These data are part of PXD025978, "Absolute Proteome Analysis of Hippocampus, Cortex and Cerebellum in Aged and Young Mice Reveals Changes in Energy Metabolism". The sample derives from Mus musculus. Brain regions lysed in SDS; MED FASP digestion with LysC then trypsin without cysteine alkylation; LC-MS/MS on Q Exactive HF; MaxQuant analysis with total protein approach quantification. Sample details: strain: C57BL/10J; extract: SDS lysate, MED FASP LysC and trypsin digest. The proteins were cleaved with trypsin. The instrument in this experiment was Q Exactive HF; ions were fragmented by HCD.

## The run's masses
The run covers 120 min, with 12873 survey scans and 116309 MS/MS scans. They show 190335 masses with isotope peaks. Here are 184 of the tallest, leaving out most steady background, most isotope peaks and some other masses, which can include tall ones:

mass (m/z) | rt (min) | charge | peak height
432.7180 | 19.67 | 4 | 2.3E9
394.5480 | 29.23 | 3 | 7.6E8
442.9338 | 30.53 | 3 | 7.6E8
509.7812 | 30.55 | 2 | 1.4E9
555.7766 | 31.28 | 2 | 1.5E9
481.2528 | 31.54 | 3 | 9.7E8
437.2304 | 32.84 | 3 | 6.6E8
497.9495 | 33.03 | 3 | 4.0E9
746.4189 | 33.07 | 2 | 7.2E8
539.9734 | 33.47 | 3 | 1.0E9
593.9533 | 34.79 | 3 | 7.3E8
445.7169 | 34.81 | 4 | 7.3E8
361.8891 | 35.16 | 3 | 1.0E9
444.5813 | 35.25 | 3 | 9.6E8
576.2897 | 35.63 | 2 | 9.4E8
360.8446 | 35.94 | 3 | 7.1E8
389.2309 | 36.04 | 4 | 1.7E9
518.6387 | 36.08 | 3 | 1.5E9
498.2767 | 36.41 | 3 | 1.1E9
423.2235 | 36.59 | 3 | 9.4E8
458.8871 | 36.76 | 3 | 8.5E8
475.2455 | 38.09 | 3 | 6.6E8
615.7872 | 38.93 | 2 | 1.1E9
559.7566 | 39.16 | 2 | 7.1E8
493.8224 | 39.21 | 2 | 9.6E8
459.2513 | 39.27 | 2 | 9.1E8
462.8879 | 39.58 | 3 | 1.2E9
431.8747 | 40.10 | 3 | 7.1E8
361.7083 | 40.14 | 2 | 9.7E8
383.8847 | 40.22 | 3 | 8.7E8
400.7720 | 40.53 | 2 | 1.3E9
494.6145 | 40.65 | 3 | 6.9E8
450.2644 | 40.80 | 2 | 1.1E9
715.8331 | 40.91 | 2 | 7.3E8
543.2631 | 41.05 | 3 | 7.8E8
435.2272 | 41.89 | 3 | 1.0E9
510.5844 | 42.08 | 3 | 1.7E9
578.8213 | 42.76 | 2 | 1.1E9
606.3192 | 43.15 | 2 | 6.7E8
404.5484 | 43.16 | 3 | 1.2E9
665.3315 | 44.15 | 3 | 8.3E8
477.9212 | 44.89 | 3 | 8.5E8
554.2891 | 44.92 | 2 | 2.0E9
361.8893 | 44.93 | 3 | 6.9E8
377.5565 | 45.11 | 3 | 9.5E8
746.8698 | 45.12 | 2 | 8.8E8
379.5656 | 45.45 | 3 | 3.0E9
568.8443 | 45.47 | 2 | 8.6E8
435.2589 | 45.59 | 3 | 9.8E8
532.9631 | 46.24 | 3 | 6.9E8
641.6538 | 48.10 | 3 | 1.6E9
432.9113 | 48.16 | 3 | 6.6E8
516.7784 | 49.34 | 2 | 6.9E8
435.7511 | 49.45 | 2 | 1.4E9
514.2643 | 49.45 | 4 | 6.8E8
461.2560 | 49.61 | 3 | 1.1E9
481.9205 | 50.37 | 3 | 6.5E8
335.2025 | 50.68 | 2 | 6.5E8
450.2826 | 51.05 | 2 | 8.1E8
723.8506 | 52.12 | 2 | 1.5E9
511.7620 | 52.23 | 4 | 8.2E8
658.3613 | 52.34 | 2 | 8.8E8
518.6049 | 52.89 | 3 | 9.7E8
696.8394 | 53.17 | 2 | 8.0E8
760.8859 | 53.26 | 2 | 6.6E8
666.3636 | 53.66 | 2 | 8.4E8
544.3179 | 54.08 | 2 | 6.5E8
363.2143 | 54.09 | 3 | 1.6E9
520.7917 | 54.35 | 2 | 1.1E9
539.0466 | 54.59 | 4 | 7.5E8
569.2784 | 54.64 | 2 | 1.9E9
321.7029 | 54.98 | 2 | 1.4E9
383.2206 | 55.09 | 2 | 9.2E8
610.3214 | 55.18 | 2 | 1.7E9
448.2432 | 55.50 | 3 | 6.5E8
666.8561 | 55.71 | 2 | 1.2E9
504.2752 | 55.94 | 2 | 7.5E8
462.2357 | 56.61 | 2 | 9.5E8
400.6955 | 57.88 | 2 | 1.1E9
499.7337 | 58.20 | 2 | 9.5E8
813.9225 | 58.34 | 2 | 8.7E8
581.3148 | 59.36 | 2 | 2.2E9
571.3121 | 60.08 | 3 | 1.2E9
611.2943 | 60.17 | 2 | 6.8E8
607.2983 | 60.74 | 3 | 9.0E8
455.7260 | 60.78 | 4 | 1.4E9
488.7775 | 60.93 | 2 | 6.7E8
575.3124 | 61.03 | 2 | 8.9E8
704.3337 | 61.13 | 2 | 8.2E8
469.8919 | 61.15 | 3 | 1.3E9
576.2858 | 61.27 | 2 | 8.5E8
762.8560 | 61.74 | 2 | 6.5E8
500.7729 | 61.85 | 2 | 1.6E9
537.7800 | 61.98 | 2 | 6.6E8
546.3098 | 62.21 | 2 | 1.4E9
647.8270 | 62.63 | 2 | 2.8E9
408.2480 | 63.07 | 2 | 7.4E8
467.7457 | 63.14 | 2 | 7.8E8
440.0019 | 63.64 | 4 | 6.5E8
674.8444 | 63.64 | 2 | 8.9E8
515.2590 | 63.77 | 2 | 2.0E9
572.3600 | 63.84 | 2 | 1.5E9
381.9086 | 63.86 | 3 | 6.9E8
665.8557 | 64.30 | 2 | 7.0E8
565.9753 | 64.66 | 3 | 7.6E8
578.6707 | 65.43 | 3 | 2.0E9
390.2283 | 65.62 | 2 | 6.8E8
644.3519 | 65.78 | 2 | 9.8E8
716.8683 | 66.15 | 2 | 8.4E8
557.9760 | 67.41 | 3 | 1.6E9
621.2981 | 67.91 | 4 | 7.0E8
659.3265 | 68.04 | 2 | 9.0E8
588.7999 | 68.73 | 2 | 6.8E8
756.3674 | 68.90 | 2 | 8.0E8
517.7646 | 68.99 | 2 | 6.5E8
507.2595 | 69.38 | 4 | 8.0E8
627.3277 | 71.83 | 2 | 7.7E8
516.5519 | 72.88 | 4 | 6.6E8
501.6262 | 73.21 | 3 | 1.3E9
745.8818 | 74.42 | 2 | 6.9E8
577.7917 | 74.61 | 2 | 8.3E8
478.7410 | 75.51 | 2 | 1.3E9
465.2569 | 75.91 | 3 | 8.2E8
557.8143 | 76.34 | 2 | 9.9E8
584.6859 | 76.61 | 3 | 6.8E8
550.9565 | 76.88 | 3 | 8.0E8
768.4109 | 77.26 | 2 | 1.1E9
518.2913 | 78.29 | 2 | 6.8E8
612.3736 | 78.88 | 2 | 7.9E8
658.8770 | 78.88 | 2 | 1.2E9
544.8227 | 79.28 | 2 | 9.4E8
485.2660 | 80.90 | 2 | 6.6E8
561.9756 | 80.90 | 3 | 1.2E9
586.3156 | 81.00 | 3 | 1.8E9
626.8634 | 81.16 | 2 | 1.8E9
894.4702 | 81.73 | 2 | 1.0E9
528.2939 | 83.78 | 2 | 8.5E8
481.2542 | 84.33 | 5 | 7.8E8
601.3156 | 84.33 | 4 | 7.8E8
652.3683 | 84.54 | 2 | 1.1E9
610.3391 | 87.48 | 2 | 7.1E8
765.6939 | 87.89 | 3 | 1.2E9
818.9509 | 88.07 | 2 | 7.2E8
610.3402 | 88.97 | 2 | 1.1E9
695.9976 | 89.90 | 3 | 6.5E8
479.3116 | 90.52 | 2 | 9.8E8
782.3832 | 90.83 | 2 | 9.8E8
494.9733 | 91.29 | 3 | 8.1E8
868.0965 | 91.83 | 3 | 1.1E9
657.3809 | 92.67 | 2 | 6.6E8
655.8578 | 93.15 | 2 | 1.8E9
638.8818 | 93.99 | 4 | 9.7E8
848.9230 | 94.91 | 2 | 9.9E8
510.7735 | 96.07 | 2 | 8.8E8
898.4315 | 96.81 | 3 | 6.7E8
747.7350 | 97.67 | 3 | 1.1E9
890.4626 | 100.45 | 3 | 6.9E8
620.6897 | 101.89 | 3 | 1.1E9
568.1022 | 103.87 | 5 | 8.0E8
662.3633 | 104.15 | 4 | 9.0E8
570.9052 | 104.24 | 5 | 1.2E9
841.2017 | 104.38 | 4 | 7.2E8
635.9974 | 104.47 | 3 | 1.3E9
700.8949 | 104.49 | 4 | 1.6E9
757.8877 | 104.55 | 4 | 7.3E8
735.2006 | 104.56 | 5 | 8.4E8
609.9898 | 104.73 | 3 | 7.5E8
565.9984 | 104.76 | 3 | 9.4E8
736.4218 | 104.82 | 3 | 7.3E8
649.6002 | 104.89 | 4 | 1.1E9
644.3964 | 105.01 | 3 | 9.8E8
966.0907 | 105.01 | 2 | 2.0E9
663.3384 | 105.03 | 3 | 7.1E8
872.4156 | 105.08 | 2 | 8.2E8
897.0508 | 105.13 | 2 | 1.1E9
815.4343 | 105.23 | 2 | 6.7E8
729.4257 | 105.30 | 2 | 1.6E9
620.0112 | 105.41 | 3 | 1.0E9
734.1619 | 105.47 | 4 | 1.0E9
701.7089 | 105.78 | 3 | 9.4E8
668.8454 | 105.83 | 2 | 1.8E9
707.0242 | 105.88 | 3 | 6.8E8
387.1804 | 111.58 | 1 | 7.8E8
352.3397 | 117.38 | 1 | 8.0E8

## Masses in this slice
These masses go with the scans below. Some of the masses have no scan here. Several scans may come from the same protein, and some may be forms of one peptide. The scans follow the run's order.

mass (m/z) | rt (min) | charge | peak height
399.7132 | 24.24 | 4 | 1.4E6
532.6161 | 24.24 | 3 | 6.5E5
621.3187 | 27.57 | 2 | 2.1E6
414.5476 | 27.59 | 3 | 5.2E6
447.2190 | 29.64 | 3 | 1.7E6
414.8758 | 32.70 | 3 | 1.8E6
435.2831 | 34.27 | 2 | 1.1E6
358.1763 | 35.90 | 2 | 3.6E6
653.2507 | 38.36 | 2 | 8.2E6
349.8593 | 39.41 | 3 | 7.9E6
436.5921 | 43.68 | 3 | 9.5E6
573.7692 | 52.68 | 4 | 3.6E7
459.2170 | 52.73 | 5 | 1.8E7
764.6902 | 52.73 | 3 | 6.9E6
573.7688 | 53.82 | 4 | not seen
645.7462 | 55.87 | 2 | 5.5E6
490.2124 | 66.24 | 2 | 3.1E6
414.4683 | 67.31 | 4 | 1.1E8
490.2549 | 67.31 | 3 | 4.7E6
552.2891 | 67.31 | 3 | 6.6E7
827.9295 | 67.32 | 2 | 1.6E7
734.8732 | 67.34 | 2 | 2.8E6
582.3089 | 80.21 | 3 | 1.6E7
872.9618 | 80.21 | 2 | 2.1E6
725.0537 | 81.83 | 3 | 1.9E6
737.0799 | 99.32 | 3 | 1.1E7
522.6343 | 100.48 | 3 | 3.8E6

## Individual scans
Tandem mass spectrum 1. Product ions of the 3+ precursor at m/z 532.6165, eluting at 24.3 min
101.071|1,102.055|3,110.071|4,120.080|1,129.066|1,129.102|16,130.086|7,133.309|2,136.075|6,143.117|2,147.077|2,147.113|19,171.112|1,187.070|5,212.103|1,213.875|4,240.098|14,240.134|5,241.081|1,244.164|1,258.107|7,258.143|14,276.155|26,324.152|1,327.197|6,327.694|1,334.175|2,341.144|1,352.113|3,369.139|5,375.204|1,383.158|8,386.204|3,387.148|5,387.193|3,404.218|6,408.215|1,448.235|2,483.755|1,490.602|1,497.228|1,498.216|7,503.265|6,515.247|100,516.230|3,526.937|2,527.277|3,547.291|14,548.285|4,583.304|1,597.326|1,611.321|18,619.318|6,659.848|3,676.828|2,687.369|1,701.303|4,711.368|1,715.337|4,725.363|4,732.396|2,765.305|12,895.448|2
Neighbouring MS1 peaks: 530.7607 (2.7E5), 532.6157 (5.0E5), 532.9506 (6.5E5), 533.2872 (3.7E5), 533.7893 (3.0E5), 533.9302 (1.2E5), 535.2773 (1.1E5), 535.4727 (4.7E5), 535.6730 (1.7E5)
Likeliest peptide: RKRPDEVPDAGPMK
Confidence in the match: strong
Protein: a variant or close relative of Neuroplastin (Nptn, P97300)
Fragment matches: 147.113: y1, 375.204: y3, 503.265: y5, 327.197: b5²⁺, 547.291: b9²⁺, 611.321: b11²⁺, 659.848: b12²⁺, 725.363: b13²⁺, 129.102: y1-H2O, 130.086: y1-NH3, 711.368: y13-H2O²⁺, 526.937: precursor-NH3³⁺, 341.144: int PDAG, 102.055: Imm-E

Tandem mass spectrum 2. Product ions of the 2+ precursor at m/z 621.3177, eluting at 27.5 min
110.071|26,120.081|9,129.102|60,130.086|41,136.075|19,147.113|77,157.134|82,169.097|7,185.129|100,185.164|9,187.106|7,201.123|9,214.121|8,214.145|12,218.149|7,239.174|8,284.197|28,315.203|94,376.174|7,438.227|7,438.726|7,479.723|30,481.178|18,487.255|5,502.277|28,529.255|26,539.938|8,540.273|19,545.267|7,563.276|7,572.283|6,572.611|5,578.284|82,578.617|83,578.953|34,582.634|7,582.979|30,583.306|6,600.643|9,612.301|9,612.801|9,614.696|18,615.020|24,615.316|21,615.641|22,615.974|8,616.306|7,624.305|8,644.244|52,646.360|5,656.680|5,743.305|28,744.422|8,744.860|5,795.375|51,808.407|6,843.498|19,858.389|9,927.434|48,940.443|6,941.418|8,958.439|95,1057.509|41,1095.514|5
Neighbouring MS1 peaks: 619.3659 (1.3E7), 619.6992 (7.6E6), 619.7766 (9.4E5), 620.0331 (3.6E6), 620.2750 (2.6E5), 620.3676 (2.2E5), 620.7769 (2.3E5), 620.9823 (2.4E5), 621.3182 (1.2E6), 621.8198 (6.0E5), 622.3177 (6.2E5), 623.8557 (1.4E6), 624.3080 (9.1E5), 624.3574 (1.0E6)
Likeliest peptide: ALVYGNHGDPAK
Confidence in the match: very strong
Protein: Enoyl-[acyl-carrier-protein] reductase, mitochondrial (Mecr, Q9DCS3)
Fragment matches: 147.113: y1, 218.149: y2, 315.203: y3, 487.255: y5, 624.305: y6, 795.375: y8, 958.439: y9, 479.723: y9²⁺, 1057.509: y10, 529.255: y10²⁺, 185.129: b2, 284.197: b3, 927.434: b9, 1095.514: b11, 129.102: y1-H2O, 130.086: y1-NH3, 201.123: y2-NH3, 941.418: y9-NH3, 157.134: a2, 612.801: precursor-NH3²⁺, 169.097: int PA, 110.071: Imm-H, 136.075: Imm-Y

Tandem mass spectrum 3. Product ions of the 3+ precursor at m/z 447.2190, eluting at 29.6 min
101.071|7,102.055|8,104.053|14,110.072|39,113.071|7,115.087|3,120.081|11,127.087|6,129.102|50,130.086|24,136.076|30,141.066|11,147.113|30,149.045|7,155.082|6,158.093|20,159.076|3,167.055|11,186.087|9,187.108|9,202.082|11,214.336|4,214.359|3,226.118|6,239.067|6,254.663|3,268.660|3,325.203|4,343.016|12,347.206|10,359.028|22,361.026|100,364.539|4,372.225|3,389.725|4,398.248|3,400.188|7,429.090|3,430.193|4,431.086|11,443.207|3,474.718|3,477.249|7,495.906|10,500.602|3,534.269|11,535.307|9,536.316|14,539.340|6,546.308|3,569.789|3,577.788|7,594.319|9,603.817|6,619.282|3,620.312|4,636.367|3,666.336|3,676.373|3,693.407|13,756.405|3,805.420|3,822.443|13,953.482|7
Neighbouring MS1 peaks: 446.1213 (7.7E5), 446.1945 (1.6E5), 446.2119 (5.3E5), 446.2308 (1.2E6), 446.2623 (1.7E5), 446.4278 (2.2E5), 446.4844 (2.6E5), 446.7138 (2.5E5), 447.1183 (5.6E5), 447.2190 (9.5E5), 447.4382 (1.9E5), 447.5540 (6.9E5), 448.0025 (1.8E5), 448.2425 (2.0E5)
Likeliest peptide: NASNMEYRINK
Confidence in the match: very strong
Protein: Neuroplastin (Nptn, P97300)
Fragment matches: 147.113: y1, 693.407: y5, 347.206: y5²⁺, 822.443: y6, 953.482: y7, 477.249: y7²⁺, 534.269: y8²⁺, 577.788: y9²⁺, 186.087: b2, 129.102: y1-H2O, 130.086: y1-NH3, 676.373: y5-NH3, 805.420: y6-NH3, 158.093: a2, 102.055: Imm-E, 104.053: Imm-M, 136.076: Imm-Y

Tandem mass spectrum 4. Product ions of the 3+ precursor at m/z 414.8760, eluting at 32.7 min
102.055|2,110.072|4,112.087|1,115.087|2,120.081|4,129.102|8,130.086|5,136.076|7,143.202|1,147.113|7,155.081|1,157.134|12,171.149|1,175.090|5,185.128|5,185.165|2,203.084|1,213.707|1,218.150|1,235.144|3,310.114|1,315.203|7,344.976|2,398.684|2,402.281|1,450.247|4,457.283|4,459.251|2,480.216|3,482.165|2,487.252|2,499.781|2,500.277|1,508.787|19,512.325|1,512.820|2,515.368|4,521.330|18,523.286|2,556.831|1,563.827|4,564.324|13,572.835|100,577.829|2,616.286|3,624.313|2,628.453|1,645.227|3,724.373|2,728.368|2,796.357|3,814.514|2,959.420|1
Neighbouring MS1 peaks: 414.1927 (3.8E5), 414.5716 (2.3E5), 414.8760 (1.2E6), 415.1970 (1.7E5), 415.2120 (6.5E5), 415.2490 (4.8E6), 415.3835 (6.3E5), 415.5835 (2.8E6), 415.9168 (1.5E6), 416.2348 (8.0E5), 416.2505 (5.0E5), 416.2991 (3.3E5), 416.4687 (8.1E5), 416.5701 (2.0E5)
Relative to scan 2, this peptide measures about 0.99 Da heavier. Recurring here: that scan's b2, y1, y2, y3, y5 and y6. Shifted by that mass, divided by the ion's charge: scan 2's y8 to 796.357, y9 to 959.420, y9²⁺ to 480.216.
Likeliest peptide: ALVYGN[Deamidated]HGDPAK
Confidence in the match: strong
Protein: Enoyl-[acyl-carrier-protein] reductase, mitochondrial (Mecr, Q9DCS3)
Fragment matches: 147.113: y1, 218.150: y2, 315.203: y3, 487.252: y5, 624.313: y6, 796.357: y8, 398.684: y8²⁺, 959.420: y9, 480.216: y9²⁺, 185.128: b2, 129.102: y1-H2O, 130.086: y1-NH3, 157.134: a2, 310.114: int GN[Deamidated]H, 110.072: Imm-H, 136.076: Imm-Y

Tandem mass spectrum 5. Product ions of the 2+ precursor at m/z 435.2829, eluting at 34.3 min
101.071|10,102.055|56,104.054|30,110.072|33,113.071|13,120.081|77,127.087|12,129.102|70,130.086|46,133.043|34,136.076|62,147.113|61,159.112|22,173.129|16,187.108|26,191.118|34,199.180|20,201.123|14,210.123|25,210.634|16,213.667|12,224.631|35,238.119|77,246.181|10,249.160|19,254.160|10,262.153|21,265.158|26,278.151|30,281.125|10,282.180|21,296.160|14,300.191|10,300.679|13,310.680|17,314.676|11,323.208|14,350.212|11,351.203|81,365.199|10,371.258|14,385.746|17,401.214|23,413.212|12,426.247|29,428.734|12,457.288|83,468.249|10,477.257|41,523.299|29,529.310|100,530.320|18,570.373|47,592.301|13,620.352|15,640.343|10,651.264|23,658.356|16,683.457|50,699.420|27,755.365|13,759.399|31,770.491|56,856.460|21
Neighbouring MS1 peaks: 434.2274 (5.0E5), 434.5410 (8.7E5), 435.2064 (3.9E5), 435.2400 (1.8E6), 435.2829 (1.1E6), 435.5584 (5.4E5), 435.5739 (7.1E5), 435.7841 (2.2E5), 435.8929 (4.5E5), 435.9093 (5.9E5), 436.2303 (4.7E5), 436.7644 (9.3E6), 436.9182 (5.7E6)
Likeliest peptide: VSIIPRGK
Confidence in the match: very strong
Protein: Mitochondrial inner membrane m-AAA protease component AFG3L2 (Afg3l2, Q8JZQ2) (or a close relative)
Fragment matches: 147.113: y1, 457.288: y4, 570.373: y5, 683.457: y6, 770.491: y7, 385.746: y7²⁺, 187.108: b2, 300.191: b3, 129.102: y1-H2O, 130.086: y1-NH3, 282.180: b3-H2O, 159.112: a2

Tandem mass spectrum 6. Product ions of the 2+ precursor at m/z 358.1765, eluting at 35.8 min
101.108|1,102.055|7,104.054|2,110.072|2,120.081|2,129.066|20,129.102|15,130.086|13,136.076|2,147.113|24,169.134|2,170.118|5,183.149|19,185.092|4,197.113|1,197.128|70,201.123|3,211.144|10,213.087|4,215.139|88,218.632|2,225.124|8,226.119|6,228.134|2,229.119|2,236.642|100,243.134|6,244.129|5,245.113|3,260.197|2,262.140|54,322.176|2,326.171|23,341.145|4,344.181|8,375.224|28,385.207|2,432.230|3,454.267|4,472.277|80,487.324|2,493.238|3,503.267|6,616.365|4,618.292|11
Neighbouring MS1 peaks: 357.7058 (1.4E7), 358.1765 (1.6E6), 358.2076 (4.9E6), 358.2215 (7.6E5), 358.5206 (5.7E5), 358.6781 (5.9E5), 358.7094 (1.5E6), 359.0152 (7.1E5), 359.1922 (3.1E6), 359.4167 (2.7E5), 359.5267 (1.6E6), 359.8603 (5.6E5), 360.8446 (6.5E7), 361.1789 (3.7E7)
Likeliest peptide: PDAGPMK
Confidence in the match: moderate
Protein: a variant or close relative of Neuroplastin (Nptn, P97300), if the peptide is right
Fragment matches: 147.113: y1, 432.230: y4, 503.267: y5, 618.292: y6, 213.087: b2, 341.145: b4, 129.102: y1-H2O, 130.086: y1-NH3, 185.092: a2, 101.108: Imm-K, 104.054: Imm-M

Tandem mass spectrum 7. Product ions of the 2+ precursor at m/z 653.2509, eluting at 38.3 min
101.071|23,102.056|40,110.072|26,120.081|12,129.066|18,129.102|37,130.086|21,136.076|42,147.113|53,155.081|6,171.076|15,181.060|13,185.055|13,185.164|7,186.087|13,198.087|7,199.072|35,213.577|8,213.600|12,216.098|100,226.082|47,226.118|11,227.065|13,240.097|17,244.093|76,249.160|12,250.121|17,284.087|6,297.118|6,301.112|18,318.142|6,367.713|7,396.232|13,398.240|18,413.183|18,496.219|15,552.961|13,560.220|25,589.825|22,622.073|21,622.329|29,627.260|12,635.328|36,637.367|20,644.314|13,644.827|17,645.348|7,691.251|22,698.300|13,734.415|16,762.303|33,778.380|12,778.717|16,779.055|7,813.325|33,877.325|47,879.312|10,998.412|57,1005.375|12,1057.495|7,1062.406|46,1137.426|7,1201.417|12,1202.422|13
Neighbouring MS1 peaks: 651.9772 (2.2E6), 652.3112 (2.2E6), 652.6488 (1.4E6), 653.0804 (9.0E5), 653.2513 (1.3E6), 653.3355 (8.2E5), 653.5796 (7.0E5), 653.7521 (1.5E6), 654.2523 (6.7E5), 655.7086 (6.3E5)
Likeliest peptide: NEGQDAMM[Oxidation]YCK
Confidence in the match: strong
Protein: Neuroplastin (Nptn, P97300)
Fragment matches: 147.113: y1, 250.121: y2, 413.183: y3, 560.220: y4, 691.251: y5, 762.303: y6, 877.325: y7, 1005.375: y8, 1062.406: y9, 244.093: b2, 301.112: b3, 129.102: y1-H2O, 130.086: y1-NH3, 496.219: y4-CH4SO, 627.260: y5-CH4SO, 698.300: y6-CH4SO, 813.325: y7-CH4SO, 998.412: y9-CH4SO, 226.082: b2-H2O, 227.065: b2-NH3, 284.087: b3-NH3, 216.098: a2, 186.087: int GQ, 101.071: Imm-Q, 102.056: Imm-E, 136.076: Imm-Y

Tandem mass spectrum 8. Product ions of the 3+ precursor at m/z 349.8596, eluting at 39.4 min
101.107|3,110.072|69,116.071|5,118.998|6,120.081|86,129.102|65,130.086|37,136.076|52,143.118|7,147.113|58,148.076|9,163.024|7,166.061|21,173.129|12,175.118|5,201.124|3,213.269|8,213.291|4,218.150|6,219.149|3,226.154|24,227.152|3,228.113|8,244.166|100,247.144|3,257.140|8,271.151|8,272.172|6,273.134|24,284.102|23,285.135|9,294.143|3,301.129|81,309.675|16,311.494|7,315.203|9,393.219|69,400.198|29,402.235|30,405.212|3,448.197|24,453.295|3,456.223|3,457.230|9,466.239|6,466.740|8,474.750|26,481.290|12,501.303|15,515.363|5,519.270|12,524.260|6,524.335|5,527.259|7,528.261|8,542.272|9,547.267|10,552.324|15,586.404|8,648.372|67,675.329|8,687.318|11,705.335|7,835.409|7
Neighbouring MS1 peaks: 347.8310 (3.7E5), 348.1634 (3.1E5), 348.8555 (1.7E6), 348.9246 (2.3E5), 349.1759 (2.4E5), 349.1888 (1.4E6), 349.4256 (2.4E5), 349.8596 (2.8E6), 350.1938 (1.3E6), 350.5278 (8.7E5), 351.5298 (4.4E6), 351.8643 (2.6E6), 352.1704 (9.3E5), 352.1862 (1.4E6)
Likeliest peptide: VYHFVSAPK
Confidence in the match: very strong
Protein: Neuroplastin (Nptn, P97300)
Fragment matches: 147.113: y1, 244.166: y2, 315.203: y3, 402.235: y4, 501.303: y5, 648.372: y6, 393.219: y7²⁺, 474.750: y8²⁺, 400.198: b3, 547.267: b4, 129.102: y1-H2O, 130.086: y1-NH3, 226.154: y2-H2O, 466.239: y8-NH3²⁺, 519.270: a4, 219.149: int FV-CO, 247.144: int FV, 257.140: int HF-CO, 273.134: int YH-CO, 285.135: int HF, 301.129: int YH, 405.212: int FVSA, 448.197: int YHF, 101.107: Imm-K, 110.072: Imm-H, 120.081: Imm-F, 136.076: Imm-Y

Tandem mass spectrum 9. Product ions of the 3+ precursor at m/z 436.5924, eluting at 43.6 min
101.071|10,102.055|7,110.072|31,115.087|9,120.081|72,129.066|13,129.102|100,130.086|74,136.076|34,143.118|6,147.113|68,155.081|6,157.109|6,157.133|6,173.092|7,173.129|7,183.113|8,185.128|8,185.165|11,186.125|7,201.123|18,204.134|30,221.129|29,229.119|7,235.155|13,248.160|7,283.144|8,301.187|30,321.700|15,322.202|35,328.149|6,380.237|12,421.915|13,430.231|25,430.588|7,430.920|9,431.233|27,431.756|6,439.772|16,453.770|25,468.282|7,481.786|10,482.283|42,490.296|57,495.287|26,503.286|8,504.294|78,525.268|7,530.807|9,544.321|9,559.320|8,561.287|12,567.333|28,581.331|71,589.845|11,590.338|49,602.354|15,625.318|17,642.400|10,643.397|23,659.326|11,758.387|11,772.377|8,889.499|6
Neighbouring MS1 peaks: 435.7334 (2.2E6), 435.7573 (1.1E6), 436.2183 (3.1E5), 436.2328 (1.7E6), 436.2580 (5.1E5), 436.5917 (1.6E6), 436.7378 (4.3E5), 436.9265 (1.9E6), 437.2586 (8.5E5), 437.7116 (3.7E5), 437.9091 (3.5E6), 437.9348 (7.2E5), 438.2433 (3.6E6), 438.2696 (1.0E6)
Likeliest peptide: RFVRVTFTPGK
Confidence in the match: very strong
Protein: Mitochondrial inner membrane m-AAA protease component AFG3L2 (Afg3l2, Q8JZQ2)
Fragment matches: 147.113: y1, 204.134: y2, 301.187: y3, 380.237: b6²⁺, 453.770: b7²⁺, 504.294: b8²⁺, 581.331: b10²⁺, 129.102: y1-H2O, 130.086: y1-NH3, 186.125: y2-H2O, 567.333: y10-H2O²⁺, 889.499: b7-NH3, 495.287: b8-H2O²⁺, 430.588: precursor-H2O³⁺, 430.920: precursor-NH3³⁺, 120.081: Imm-F

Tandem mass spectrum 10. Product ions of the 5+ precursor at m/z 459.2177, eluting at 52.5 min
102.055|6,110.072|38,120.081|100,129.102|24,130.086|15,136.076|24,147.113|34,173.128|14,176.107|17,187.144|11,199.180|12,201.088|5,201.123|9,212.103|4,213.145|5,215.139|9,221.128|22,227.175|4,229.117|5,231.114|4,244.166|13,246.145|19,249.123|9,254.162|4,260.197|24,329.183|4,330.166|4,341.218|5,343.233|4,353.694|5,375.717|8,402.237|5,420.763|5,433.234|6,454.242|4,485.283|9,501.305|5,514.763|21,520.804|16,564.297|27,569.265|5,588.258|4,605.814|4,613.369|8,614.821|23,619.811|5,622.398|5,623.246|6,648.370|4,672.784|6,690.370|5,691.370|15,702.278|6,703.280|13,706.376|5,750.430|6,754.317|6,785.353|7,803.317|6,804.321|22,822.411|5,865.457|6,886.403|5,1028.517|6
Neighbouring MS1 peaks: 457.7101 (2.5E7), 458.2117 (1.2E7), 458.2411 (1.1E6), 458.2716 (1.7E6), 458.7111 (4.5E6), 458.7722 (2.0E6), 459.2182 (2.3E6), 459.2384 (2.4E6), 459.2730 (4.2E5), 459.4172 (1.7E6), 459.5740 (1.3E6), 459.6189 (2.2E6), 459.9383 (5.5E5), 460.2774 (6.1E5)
Relative to scan 8, this peptide measures about 1244.50 Da heavier. The peaks in common include scan 8's y1, y2, y4, y5 and y6.
Likeliest peptide: PRAEDSGEYHCVYHFVSAPK
Confidence in the match: very strong
Protein: Neuroplastin (Nptn, P97300)
Fragment matches: 147.113: y1, 244.166: y2, 402.237: y4, 501.305: y5, 648.370: y6, 254.162: b2, 454.242: b4, 569.265: b5, 623.246: b11²⁺, 672.784: b12²⁺, 754.317: b13²⁺, 129.102: y1-H2O, 130.086: y1-NH3, 102.055: Imm-E, 110.072: Imm-H, 120.081: Imm-F, 136.076: Imm-Y

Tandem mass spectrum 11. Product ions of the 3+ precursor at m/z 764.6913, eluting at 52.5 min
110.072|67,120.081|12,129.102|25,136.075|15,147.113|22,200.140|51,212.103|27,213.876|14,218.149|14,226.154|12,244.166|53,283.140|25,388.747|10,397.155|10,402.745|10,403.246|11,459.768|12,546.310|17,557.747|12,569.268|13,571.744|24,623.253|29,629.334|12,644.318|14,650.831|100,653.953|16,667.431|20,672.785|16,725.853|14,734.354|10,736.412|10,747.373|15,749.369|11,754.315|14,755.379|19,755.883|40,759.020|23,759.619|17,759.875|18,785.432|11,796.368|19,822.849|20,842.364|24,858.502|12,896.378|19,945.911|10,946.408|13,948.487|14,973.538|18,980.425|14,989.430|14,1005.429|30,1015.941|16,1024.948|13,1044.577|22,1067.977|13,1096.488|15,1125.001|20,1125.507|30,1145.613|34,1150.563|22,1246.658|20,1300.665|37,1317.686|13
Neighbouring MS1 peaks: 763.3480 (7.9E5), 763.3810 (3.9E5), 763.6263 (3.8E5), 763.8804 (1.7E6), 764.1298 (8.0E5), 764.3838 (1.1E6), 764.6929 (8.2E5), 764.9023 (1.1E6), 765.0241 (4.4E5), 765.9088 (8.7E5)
The same neutral mass as scan 10, at another charge and at about the same time. Recurring here: that scan's b5, b11²⁺, b12²⁺, b13²⁺, y1 and y2.
Likeliest peptide: PRAEDSGEYHCVYHFVSAPK
Confidence in the match: very strong
Protein: Neuroplastin (Nptn, P97300)
Fragment matches: 147.113: y1, 244.166: y2, 785.432: y7, 948.487: y8, 1150.563: y10, 644.318: y11²⁺, 725.853: y12²⁺, 569.268: b5, 842.364: b8, 1005.429: b9, 571.744: b10²⁺, 623.253: b11²⁺, 672.785: b12²⁺, 754.315: b13²⁺, 822.849: b14²⁺, 896.378: b15²⁺, 945.911: b16²⁺, 989.430: b17²⁺, 1024.948: b18²⁺, 129.102: y1-H2O, 226.154: y2-H2O, 980.425: b17-H2O²⁺, 1015.941: b18-H2O²⁺, 759.020: precursor-NH3³⁺, 110.072: Imm-H, 120.081: Imm-F, 136.075: Imm-Y, 946.408: b16²⁺ 13C

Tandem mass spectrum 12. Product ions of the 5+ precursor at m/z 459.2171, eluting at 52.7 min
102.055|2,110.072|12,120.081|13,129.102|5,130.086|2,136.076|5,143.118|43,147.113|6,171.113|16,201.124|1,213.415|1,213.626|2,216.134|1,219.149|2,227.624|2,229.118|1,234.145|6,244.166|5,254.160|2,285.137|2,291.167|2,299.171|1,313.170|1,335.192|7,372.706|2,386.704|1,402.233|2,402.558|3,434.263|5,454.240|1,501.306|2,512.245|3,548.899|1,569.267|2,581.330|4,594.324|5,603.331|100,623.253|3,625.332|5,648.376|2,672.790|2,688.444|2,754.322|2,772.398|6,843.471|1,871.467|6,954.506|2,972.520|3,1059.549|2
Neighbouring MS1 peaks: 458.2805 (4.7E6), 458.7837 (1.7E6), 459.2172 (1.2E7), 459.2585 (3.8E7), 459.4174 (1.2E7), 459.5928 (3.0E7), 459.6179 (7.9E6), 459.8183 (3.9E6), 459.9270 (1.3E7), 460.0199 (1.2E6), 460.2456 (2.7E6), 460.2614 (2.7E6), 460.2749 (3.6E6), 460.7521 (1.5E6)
Same neutral mass as scan 11, at another charge and at about the same time. Shared peaks include scan 11's b5, b11²⁺, b12²⁺, b13²⁺, y1 and y2.
Likeliest peptide: PRAEDSGEYHCVYHFVSAPK
Confidence in the match: very strong
Protein: Neuroplastin (Nptn, P97300)
Fragment matches: 147.113: y1, 244.166: y2, 402.233: y4, 501.306: y5, 648.376: y6, 254.160: b2, 454.240: b4, 227.624: b4²⁺, 569.267: b5, 285.137: b5²⁺, 623.253: b11²⁺, 672.790: b12²⁺, 754.322: b13²⁺, 548.899: b14³⁺, 129.102: y1-H2O, 130.086: y1-NH3, 102.055: Imm-E, 110.072: Imm-H, 120.081: Imm-F, 136.076: Imm-Y

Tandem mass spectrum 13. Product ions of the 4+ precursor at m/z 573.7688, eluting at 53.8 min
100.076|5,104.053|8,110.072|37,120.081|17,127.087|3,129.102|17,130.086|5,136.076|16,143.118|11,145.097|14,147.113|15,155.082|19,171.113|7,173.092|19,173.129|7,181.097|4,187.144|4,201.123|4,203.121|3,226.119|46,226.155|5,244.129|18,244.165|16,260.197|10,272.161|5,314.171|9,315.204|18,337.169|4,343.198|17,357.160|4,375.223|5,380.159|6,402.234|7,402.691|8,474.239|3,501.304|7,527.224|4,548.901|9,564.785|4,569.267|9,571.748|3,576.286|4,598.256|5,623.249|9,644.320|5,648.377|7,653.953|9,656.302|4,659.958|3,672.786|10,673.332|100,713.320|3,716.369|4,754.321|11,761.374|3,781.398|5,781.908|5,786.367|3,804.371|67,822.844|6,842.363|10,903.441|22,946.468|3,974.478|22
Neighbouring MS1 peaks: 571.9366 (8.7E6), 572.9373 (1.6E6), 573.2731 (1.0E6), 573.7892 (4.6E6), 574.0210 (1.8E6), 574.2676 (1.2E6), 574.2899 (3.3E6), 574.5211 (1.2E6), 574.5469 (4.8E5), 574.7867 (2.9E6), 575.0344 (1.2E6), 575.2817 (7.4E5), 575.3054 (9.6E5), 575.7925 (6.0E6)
The same neutral mass as scan 12, in a different charge state. Shared peaks include scan 12's b12²⁺, b13²⁺, b14³⁺, y1, y2, y4, y5 and y6.
Likeliest peptide: PRAEDSGEYHCVYHFVSAPK
Confidence in the match: very strong
Protein: Neuroplastin (Nptn, P97300)
Fragment matches: 147.113: y1, 244.165: y2, 315.204: y3, 402.234: y4, 501.304: y5, 648.377: y6, 644.320: y11²⁺, 569.267: b5, 656.302: b6, 713.320: b7, 357.160: b7²⁺, 842.363: b8, 571.748: b10²⁺, 623.249: b11²⁺, 672.786: b12²⁺, 754.321: b13²⁺, 822.844: b14²⁺, 548.901: b14³⁺, 659.958: b17³⁺, 129.102: y1-H2O, 130.086: y1-NH3, 226.155: y2-H2O, 110.072: Imm-H, 120.081: Imm-F, 136.076: Imm-Y

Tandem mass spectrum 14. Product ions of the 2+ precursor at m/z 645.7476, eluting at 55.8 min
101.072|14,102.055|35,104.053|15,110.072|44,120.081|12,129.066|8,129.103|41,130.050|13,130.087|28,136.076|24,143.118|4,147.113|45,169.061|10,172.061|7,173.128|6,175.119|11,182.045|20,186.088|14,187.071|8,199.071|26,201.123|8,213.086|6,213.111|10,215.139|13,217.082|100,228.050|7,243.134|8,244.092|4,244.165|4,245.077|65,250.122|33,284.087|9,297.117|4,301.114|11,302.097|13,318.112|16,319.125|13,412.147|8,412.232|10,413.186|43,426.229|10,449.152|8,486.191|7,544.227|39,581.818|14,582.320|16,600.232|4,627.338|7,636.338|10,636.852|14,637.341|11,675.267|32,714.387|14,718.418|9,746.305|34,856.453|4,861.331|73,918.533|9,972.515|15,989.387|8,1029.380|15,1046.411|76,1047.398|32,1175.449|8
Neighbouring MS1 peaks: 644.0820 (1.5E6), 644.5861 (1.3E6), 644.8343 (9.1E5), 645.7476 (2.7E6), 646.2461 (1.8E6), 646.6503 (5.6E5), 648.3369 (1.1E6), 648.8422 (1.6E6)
Relative to scan 7, this peptide measures about 15.01 Da lighter. Recurring here: that scan's y1, y2 and y3.
Likeliest peptide: N[Deamidated]EGQDAMMYCK
Confidence in the match: strong
Protein: Neuroplastin (Nptn, P97300)
Fragment matches: 147.113: y1, 250.122: y2, 413.186: y3, 544.227: y4, 675.267: y5, 746.305: y6, 861.331: y7, 989.387: y8, 1046.411: y9, 1175.449: y10, 245.077: b2, 302.097: b3, 129.103: y1-H2O, 130.087: y1-NH3, 486.191: y8-H2O²⁺, 1029.380: y9-NH3, 228.050: b2-NH3, 284.087: b3-H2O, 412.147: b4-H2O, 217.082: a2, 169.061: int EG-H2O, 186.088: int GQ, 187.071: int EG, 244.092: int QD, 301.114: int GQD, 318.112: int DAM, 449.152: int DAMM, 101.072: Imm-Q, 102.055: Imm-E, 104.053: Imm-M, 136.076: Imm-Y

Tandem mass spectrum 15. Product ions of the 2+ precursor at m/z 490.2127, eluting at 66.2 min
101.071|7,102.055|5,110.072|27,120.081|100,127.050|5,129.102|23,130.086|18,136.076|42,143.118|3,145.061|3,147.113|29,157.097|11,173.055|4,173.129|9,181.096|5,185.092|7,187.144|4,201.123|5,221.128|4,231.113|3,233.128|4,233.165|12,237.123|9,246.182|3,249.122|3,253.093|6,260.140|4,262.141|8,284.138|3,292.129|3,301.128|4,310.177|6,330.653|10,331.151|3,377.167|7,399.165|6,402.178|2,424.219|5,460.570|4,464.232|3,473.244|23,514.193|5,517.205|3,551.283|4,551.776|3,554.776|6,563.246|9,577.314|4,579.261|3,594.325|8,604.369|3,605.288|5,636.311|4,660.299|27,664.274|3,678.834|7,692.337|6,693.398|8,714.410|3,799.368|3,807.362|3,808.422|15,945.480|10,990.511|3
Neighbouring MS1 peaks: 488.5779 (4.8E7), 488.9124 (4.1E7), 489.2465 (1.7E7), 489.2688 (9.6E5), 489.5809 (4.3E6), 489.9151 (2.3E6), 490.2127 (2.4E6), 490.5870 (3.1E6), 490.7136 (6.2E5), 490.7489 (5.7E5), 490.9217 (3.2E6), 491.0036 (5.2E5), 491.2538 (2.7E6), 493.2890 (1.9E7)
Likeliest peptide: GDFPWDDK
Confidence in the match: very strong
Protein: Mitochondrial inner membrane m-AAA protease component AFG3L2 (Afg3l2, Q8JZQ2)
Fragment matches: 147.113: y1, 262.141: y2, 377.167: y3, 563.246: y4, 660.299: y5, 330.653: y5²⁺, 807.362: y6, 173.055: b2, 129.102: y1-H2O, 130.086: y1-NH3, 399.165: b4-H2O, 145.061: a2, 292.129: a3, 514.193: int PWDD, 120.081: Imm-F

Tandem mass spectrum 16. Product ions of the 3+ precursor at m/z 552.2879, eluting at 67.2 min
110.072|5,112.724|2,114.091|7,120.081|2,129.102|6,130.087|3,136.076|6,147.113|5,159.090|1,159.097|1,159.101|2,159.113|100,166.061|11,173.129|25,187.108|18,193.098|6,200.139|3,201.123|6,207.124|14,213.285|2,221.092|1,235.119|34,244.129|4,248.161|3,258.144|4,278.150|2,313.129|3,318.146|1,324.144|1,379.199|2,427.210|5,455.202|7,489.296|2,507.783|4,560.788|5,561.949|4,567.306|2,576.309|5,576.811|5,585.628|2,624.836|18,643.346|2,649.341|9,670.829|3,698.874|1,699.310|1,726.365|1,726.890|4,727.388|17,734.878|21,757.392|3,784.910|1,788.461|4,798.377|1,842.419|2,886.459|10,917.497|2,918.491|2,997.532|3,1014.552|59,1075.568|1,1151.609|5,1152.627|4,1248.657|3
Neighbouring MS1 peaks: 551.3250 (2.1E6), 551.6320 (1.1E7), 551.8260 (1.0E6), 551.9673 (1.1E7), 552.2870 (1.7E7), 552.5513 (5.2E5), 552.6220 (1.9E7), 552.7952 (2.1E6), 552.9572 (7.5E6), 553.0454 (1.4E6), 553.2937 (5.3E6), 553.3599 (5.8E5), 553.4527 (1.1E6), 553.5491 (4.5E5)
Likeliest peptide: SVGYPHPEWIWRK
Confidence in the match: very strong
Protein: Neuroplastin (Nptn, P97300)
Fragment matches: 147.113: y1, 489.296: y3, 788.461: y5, 917.497: y6, 1014.552: y7, 507.783: y7²⁺, 1151.609: y8, 576.309: y8²⁺, 1248.657: y9, 624.836: y9²⁺, 734.878: y11²⁺, 187.108: b2, 244.129: b3, 129.102: y1-H2O, 130.087: y1-NH3, 997.532: y7-NH3, 567.306: y8-H2O²⁺, 726.365: y11-NH3²⁺, 159.113: a2, 193.098: int GY-CO, 207.124: int PH-CO, 221.092: int GY, 235.119: int PH, 318.146: int GYP, 455.202: int GYPH, 110.072: Imm-H, 136.076: Imm-Y, 159.090: Imm-W, 576.811: y8²⁺ 13C

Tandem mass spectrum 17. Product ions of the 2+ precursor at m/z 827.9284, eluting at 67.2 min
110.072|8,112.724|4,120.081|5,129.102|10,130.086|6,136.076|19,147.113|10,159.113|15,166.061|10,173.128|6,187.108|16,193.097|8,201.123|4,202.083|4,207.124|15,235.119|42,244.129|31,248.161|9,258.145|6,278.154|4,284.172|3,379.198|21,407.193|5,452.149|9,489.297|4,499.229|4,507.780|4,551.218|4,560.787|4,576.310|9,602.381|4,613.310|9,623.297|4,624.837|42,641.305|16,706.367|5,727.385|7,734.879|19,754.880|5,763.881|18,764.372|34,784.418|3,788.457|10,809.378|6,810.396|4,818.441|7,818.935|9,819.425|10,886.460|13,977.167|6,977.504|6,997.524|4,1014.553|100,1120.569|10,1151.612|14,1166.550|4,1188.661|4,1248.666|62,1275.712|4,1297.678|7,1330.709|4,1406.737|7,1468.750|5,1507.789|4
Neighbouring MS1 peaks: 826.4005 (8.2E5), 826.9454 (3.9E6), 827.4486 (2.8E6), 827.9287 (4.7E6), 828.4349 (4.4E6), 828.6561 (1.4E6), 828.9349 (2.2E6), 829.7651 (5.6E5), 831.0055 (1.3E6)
Same neutral mass as scan 16, in a different charge state and at about the same time. Recurring here: scan 16's y5, y7, y7²⁺, y8, y8²⁺, y9, y9²⁺ and y11²⁺.
Likeliest peptide: SVGYPHPEWIWRK
Confidence in the match: very strong
Protein: Neuroplastin (Nptn, P97300)
Fragment matches: 147.113: y1, 489.297: y3, 602.381: y4, 788.457: y5, 1014.553: y7, 507.780: y7²⁺, 1151.612: y8, 576.310: y8²⁺, 1248.666: y9, 624.837: y9²⁺, 706.367: y10²⁺, 1468.750: y11, 734.879: y11²⁺, 784.418: y12²⁺, 187.108: b2, 244.129: b3, 407.193: b4, 641.305: b6, 754.880: b12²⁺, 129.102: y1-H2O, 130.086: y1-NH3, 997.524: y7-NH3, 623.297: b6-H2O, 159.113: a2, 379.198: a4, 613.310: a6, 207.124: int PH-CO, 235.119: int PH, 110.072: Imm-H, 136.076: Imm-Y

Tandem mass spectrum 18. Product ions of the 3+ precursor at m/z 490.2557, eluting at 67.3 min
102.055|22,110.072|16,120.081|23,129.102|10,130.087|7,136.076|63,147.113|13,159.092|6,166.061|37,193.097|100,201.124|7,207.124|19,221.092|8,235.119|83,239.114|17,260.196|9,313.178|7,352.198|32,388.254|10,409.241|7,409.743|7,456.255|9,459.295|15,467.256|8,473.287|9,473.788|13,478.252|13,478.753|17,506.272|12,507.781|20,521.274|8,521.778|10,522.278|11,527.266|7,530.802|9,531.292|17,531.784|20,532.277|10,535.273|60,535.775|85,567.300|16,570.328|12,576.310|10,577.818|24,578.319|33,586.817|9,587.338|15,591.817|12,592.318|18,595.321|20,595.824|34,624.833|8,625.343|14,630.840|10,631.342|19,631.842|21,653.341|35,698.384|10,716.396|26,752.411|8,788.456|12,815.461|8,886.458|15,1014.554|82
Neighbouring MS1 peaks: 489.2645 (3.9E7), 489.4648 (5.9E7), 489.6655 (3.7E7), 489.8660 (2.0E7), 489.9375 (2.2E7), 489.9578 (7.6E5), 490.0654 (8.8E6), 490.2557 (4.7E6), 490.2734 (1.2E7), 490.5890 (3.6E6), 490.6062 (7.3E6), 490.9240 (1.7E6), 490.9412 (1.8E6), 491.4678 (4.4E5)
Against scan 16, this peptide measures about 186.10 Da lighter. The two peak together, so the shorter may have broken off the longer in the ion source. The peaks in common include scan 16's y1, y5, y7, y7²⁺, y8²⁺ and y9²⁺.
Likeliest peptide: GYPHPEWIWRK
Confidence in the match: very strong
Protein: Neuroplastin (Nptn, P97300)
Fragment matches: 147.113: y1, 788.456: y5, 1014.554: y7, 507.781: y7²⁺, 576.310: y8²⁺, 624.833: y9²⁺, 221.092: b2, 129.102: y1-H2O, 130.087: y1-NH3, 567.300: y8-H2O²⁺, 193.097: a2, 102.055: Imm-E, 110.072: Imm-H, 136.076: Imm-Y, 159.092: Imm-W

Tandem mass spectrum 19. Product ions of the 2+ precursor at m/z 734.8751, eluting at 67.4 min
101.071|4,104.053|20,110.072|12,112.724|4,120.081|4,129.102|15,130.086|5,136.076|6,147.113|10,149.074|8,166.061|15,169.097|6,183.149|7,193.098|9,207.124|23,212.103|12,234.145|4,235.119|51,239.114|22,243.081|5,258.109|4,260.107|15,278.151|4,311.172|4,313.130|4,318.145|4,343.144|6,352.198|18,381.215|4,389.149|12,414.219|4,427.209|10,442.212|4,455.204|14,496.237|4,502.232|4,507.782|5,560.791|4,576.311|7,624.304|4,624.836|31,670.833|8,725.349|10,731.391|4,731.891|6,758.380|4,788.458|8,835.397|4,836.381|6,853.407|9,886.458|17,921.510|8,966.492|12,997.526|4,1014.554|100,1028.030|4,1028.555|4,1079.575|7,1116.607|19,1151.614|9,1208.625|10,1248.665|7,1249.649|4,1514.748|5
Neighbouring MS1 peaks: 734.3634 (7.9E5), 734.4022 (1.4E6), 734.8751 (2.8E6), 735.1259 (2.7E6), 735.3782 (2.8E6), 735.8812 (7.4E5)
Same neutral mass as scan 18, in a different charge state and at about the same time. The peaks in common include scan 18's y1, y5, y7, y7²⁺, y8²⁺ and y9²⁺.
Likeliest peptide: GYPHPEWIWRK
Confidence in the match: strong
Protein: Neuroplastin (Nptn, P97300)
Fragment matches: 147.113: y1, 788.458: y5, 1014.554: y7, 507.782: y7²⁺, 1151.614: y8, 576.311: y8²⁺, 1248.665: y9, 624.836: y9²⁺, 318.145: b3, 455.204: b4, 129.102: y1-H2O, 130.086: y1-NH3, 997.526: y7-NH3, 193.098: a2, 427.209: a4, 110.072: Imm-H, 136.076: Imm-Y

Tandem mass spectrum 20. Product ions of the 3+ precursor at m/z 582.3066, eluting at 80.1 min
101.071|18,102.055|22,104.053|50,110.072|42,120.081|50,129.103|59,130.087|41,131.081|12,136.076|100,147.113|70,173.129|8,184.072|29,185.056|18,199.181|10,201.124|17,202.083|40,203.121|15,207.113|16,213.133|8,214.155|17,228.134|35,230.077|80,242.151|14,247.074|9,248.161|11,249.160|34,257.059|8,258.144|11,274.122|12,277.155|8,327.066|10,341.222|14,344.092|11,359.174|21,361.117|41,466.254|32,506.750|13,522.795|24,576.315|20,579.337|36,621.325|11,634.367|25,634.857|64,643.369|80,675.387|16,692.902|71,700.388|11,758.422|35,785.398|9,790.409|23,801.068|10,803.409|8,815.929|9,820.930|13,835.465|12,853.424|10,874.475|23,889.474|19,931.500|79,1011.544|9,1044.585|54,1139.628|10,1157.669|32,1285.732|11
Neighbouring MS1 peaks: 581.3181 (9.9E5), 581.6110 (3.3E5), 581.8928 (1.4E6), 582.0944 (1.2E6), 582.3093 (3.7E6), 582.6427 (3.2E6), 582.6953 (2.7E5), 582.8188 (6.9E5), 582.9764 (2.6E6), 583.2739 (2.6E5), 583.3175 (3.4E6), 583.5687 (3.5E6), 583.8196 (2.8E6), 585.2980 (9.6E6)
Likeliest peptide: NDMVQLLGPRPFTEK
Confidence in the match: very strong
Protein: Mitochondrial inner membrane m-AAA protease component AFG3L2 (Afg3l2, Q8JZQ2)
Fragment matches: 147.113: y1, 621.325: y5, 874.475: y7, 931.500: y8, 466.254: y8²⁺, 1044.585: y9, 522.795: y9²⁺, 1157.669: y10, 579.337: y10²⁺, 1285.732: y11, 643.369: y11²⁺, 692.902: y12²⁺, 758.422: y13²⁺, 815.929: y14²⁺, 230.077: b2, 361.117: b3, 129.103: y1-H2O, 130.087: y1-NH3, 258.144: y2-H2O, 634.367: y11-H2O²⁺, 634.857: y11-NH3²⁺, 344.092: b3-NH3, 853.424: b8-H2O, 202.083: a2, 214.155: int QL-CO, 228.134: int VQ, 242.151: int QL, 247.074: int DM, 359.174: int MVQ, 101.071: Imm-Q, 102.055: Imm-E, 104.053: Imm-M, 120.081: Imm-F

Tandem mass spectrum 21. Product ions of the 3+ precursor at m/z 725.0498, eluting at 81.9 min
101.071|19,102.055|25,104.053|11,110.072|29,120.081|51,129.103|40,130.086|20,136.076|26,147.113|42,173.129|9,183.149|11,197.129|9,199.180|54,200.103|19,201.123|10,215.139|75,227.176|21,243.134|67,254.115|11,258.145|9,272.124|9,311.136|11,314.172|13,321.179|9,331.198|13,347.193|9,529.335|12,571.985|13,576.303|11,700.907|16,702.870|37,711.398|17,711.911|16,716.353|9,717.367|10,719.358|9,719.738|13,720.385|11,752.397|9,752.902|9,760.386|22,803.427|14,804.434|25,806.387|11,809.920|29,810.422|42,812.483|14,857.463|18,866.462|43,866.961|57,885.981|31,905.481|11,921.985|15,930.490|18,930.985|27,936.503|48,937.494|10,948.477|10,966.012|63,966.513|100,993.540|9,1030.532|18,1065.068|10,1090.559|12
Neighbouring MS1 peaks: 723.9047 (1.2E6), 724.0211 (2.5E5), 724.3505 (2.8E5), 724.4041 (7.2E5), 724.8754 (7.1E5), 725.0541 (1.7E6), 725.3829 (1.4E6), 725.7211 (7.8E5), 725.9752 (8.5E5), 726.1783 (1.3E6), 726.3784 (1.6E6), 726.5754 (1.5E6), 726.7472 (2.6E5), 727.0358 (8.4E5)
Likeliest peptide: LEAQLVDLRSELTETQAEK
Confidence in the match: very strong
Protein: Golgi-associated PDZ and coiled-coil motif-containing protein (Gopc, Q8BH60)
Fragment matches: 147.113: y1, 347.193: y3, 576.303: y5, 806.387: y7, 702.870: y12²⁺, 760.386: y13²⁺, 809.920: y14²⁺, 866.462: y15²⁺, 930.490: y16²⁺, 966.012: y17²⁺, 1030.532: y18²⁺, 243.134: b2, 314.172: b3, 129.103: y1-H2O, 130.086: y1-NH3, 258.145: y2-H2O, 857.463: y15-H2O²⁺, 921.985: y16-NH3²⁺, 215.139: a2, 101.071: Imm-Q, 102.055: Imm-E, 810.422: y14²⁺ 13C, 866.961: y15²⁺ 13C, 930.985: y16²⁺ 13C, 966.513: y17²⁺ 13C

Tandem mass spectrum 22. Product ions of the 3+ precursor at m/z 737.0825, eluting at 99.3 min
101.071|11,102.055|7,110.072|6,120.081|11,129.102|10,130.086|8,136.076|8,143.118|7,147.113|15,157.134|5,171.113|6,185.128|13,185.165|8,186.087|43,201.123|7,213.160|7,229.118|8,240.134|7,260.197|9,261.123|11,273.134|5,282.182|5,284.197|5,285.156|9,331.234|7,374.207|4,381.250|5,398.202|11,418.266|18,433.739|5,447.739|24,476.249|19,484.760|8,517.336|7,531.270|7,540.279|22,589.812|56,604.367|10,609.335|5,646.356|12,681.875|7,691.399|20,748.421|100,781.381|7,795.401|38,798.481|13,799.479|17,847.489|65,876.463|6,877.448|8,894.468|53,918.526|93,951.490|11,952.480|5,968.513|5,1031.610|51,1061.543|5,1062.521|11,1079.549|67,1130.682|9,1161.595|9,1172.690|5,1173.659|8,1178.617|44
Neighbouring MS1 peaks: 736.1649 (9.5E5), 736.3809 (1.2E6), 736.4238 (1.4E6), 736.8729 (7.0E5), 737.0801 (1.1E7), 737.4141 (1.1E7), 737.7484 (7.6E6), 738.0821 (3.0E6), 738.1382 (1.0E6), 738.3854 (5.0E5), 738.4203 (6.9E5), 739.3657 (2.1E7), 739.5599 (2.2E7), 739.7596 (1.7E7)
Likeliest peptide: LPAVGGNEGVGQVIAVGSSVSALK
Confidence in the match: moderate
Close rivals: PLAVGGNEGVGQVIAVGSSVSALK (very weak)
Protein: Enoyl-[acyl-carrier-protein] reductase, mitochondrial (Mecr, Q9DCS3), if the peptide is right
Fragment matches, taking the likeliest candidate: 147.113: y1, 260.197: y2, 331.234: y3, 418.266: y4, 517.336: y5, 604.367: y6, 691.399: y7, 748.421: y8, 847.489: y9, 918.526: y10, 1031.610: y11, 1130.682: y12, 282.182: b3, 381.250: b4, 609.335: b7, 795.401: b9, 894.468: b10, 951.490: b11, 1079.549: b12, 1178.617: b13, 129.102: y1-H2O, 130.086: y1-NH3, 201.123: y4-NH3²⁺, 876.463: b10-H2O, 877.448: b10-NH3, 1061.543: b12-H2O, 1062.521: b12-NH3, 1161.595: b13-NH3, 143.118: int AV-CO, 157.134: int IA-CO, 171.113: int AV, 185.128: int IA, 185.165: int VI-CO, 186.087: int GQ, 213.160: int VI, 284.197: int VIA, 285.156: int VGQ, 101.071: Imm-Q, 102.055: Imm-E

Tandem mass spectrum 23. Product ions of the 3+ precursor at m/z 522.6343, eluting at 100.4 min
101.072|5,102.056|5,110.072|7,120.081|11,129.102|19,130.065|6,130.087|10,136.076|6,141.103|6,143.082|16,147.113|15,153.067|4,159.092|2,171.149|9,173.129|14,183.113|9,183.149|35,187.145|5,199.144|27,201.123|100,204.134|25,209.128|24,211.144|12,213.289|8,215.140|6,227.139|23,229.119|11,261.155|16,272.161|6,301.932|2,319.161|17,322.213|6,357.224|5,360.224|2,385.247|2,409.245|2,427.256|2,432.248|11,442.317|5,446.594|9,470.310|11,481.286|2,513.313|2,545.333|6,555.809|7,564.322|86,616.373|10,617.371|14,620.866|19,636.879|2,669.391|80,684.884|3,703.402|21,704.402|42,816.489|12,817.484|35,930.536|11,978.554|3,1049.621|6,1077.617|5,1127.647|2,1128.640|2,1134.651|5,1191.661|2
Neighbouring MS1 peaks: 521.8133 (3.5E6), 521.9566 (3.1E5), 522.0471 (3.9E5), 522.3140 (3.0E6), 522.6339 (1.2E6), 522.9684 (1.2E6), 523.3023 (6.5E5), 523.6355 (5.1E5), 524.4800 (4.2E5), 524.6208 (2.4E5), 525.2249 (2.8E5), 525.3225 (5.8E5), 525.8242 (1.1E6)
Likeliest peptide: DLPLPRLALNCVGGK
Confidence in the match: very strong
Protein: Enoyl-[acyl-carrier-protein] reductase, mitochondrial (Mecr, Q9DCS3)
Fragment matches: 147.113: y1, 204.134: y2, 261.155: y3, 360.224: y4, 1127.647: y11, 564.322: y11²⁺, 620.866: y12²⁺, 669.391: y13²⁺, 446.594: y13³⁺, 229.119: b2, 129.102: y1-H2O, 130.087: y1-NH3, 555.809: y11-NH3²⁺, 201.123: a2, 183.149: int LP-CO, 211.144: int LP

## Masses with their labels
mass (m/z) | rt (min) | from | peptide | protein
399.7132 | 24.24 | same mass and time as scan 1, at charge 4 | RKRPDEVPDAGPMK | a variant or close relative of Nptn
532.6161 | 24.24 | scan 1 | RKRPDEVPDAGPMK | a variant or close relative of Nptn
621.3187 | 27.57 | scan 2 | ALVYGNHGDPAK | Mecr
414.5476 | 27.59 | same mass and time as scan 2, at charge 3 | ALVYGNHGDPAK | Mecr
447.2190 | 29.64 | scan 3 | NASNMEYRINK | Nptn
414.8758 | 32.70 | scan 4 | ALVYGN[Deamidated]HGDPAK | Mecr
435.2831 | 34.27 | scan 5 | VSIIPRGK | Afg3l2 (or a close relative)
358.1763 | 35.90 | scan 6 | PDAGPMK (uncertain) | a variant or close relative of Nptn, if the peptide is right
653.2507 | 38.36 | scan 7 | NEGQDAMM[Oxidation]YCK | Nptn
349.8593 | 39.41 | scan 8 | VYHFVSAPK | Nptn
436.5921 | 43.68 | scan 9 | RFVRVTFTPGK | Afg3l2
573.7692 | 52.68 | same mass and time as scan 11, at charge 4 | PRAEDSGEYHCVYHFVSAPK | Nptn
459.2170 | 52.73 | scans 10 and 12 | PRAEDSGEYHCVYHFVSAPK | Nptn
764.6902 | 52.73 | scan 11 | PRAEDSGEYHCVYHFVSAPK | Nptn
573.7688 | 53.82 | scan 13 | PRAEDSGEYHCVYHFVSAPK | Nptn
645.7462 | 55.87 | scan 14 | N[Deamidated]EGQDAMMYCK | Nptn
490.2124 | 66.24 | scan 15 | GDFPWDDK | Afg3l2
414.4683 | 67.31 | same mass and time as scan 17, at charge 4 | SVGYPHPEWIWRK | Nptn
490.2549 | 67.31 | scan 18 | GYPHPEWIWRK | Nptn
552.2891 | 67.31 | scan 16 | SVGYPHPEWIWRK | Nptn
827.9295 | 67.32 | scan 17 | SVGYPHPEWIWRK | Nptn
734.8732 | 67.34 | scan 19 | GYPHPEWIWRK | Nptn
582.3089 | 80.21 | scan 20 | NDMVQLLGPRPFTEK | Afg3l2
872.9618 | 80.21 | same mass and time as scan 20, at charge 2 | NDMVQLLGPRPFTEK | Afg3l2
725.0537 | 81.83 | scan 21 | LEAQLVDLRSELTETQAEK | Gopc
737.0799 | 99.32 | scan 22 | LPAVGGNEGVGQVIAVGSSVSALK (uncertain) | Mecr, if the peptide is right
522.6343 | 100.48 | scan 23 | DLPLPRLALNCVGGK | Mecr

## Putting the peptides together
- Scans 1, 3, 7, 8, 10, 11, 12, 13, 14, 16, 17, 18 and 19: 7 peptides of Neuroplastin (Nptn, P97300) or of its close relatives. Scan 6 may belong here too.
- Scans 2, 4 and 23: 2 peptides of Enoyl-[acyl-carrier-protein] reductase, mitochondrial (Mecr, Q9DCS3). These scans cover residues 45-56 and 253-267 of its 373 residues. Scan 22 may belong here too.
- Scans 5, 9, 15 and 20: 4 peptides of Mitochondrial inner membrane m-AAA protease component AFG3L2 (Afg3l2, Q8JZQ2). These scans cover residues 133-140, 193-203, 593-600 and 738-752 of its 802 residues. 1 of the peptides could also come from a close relative.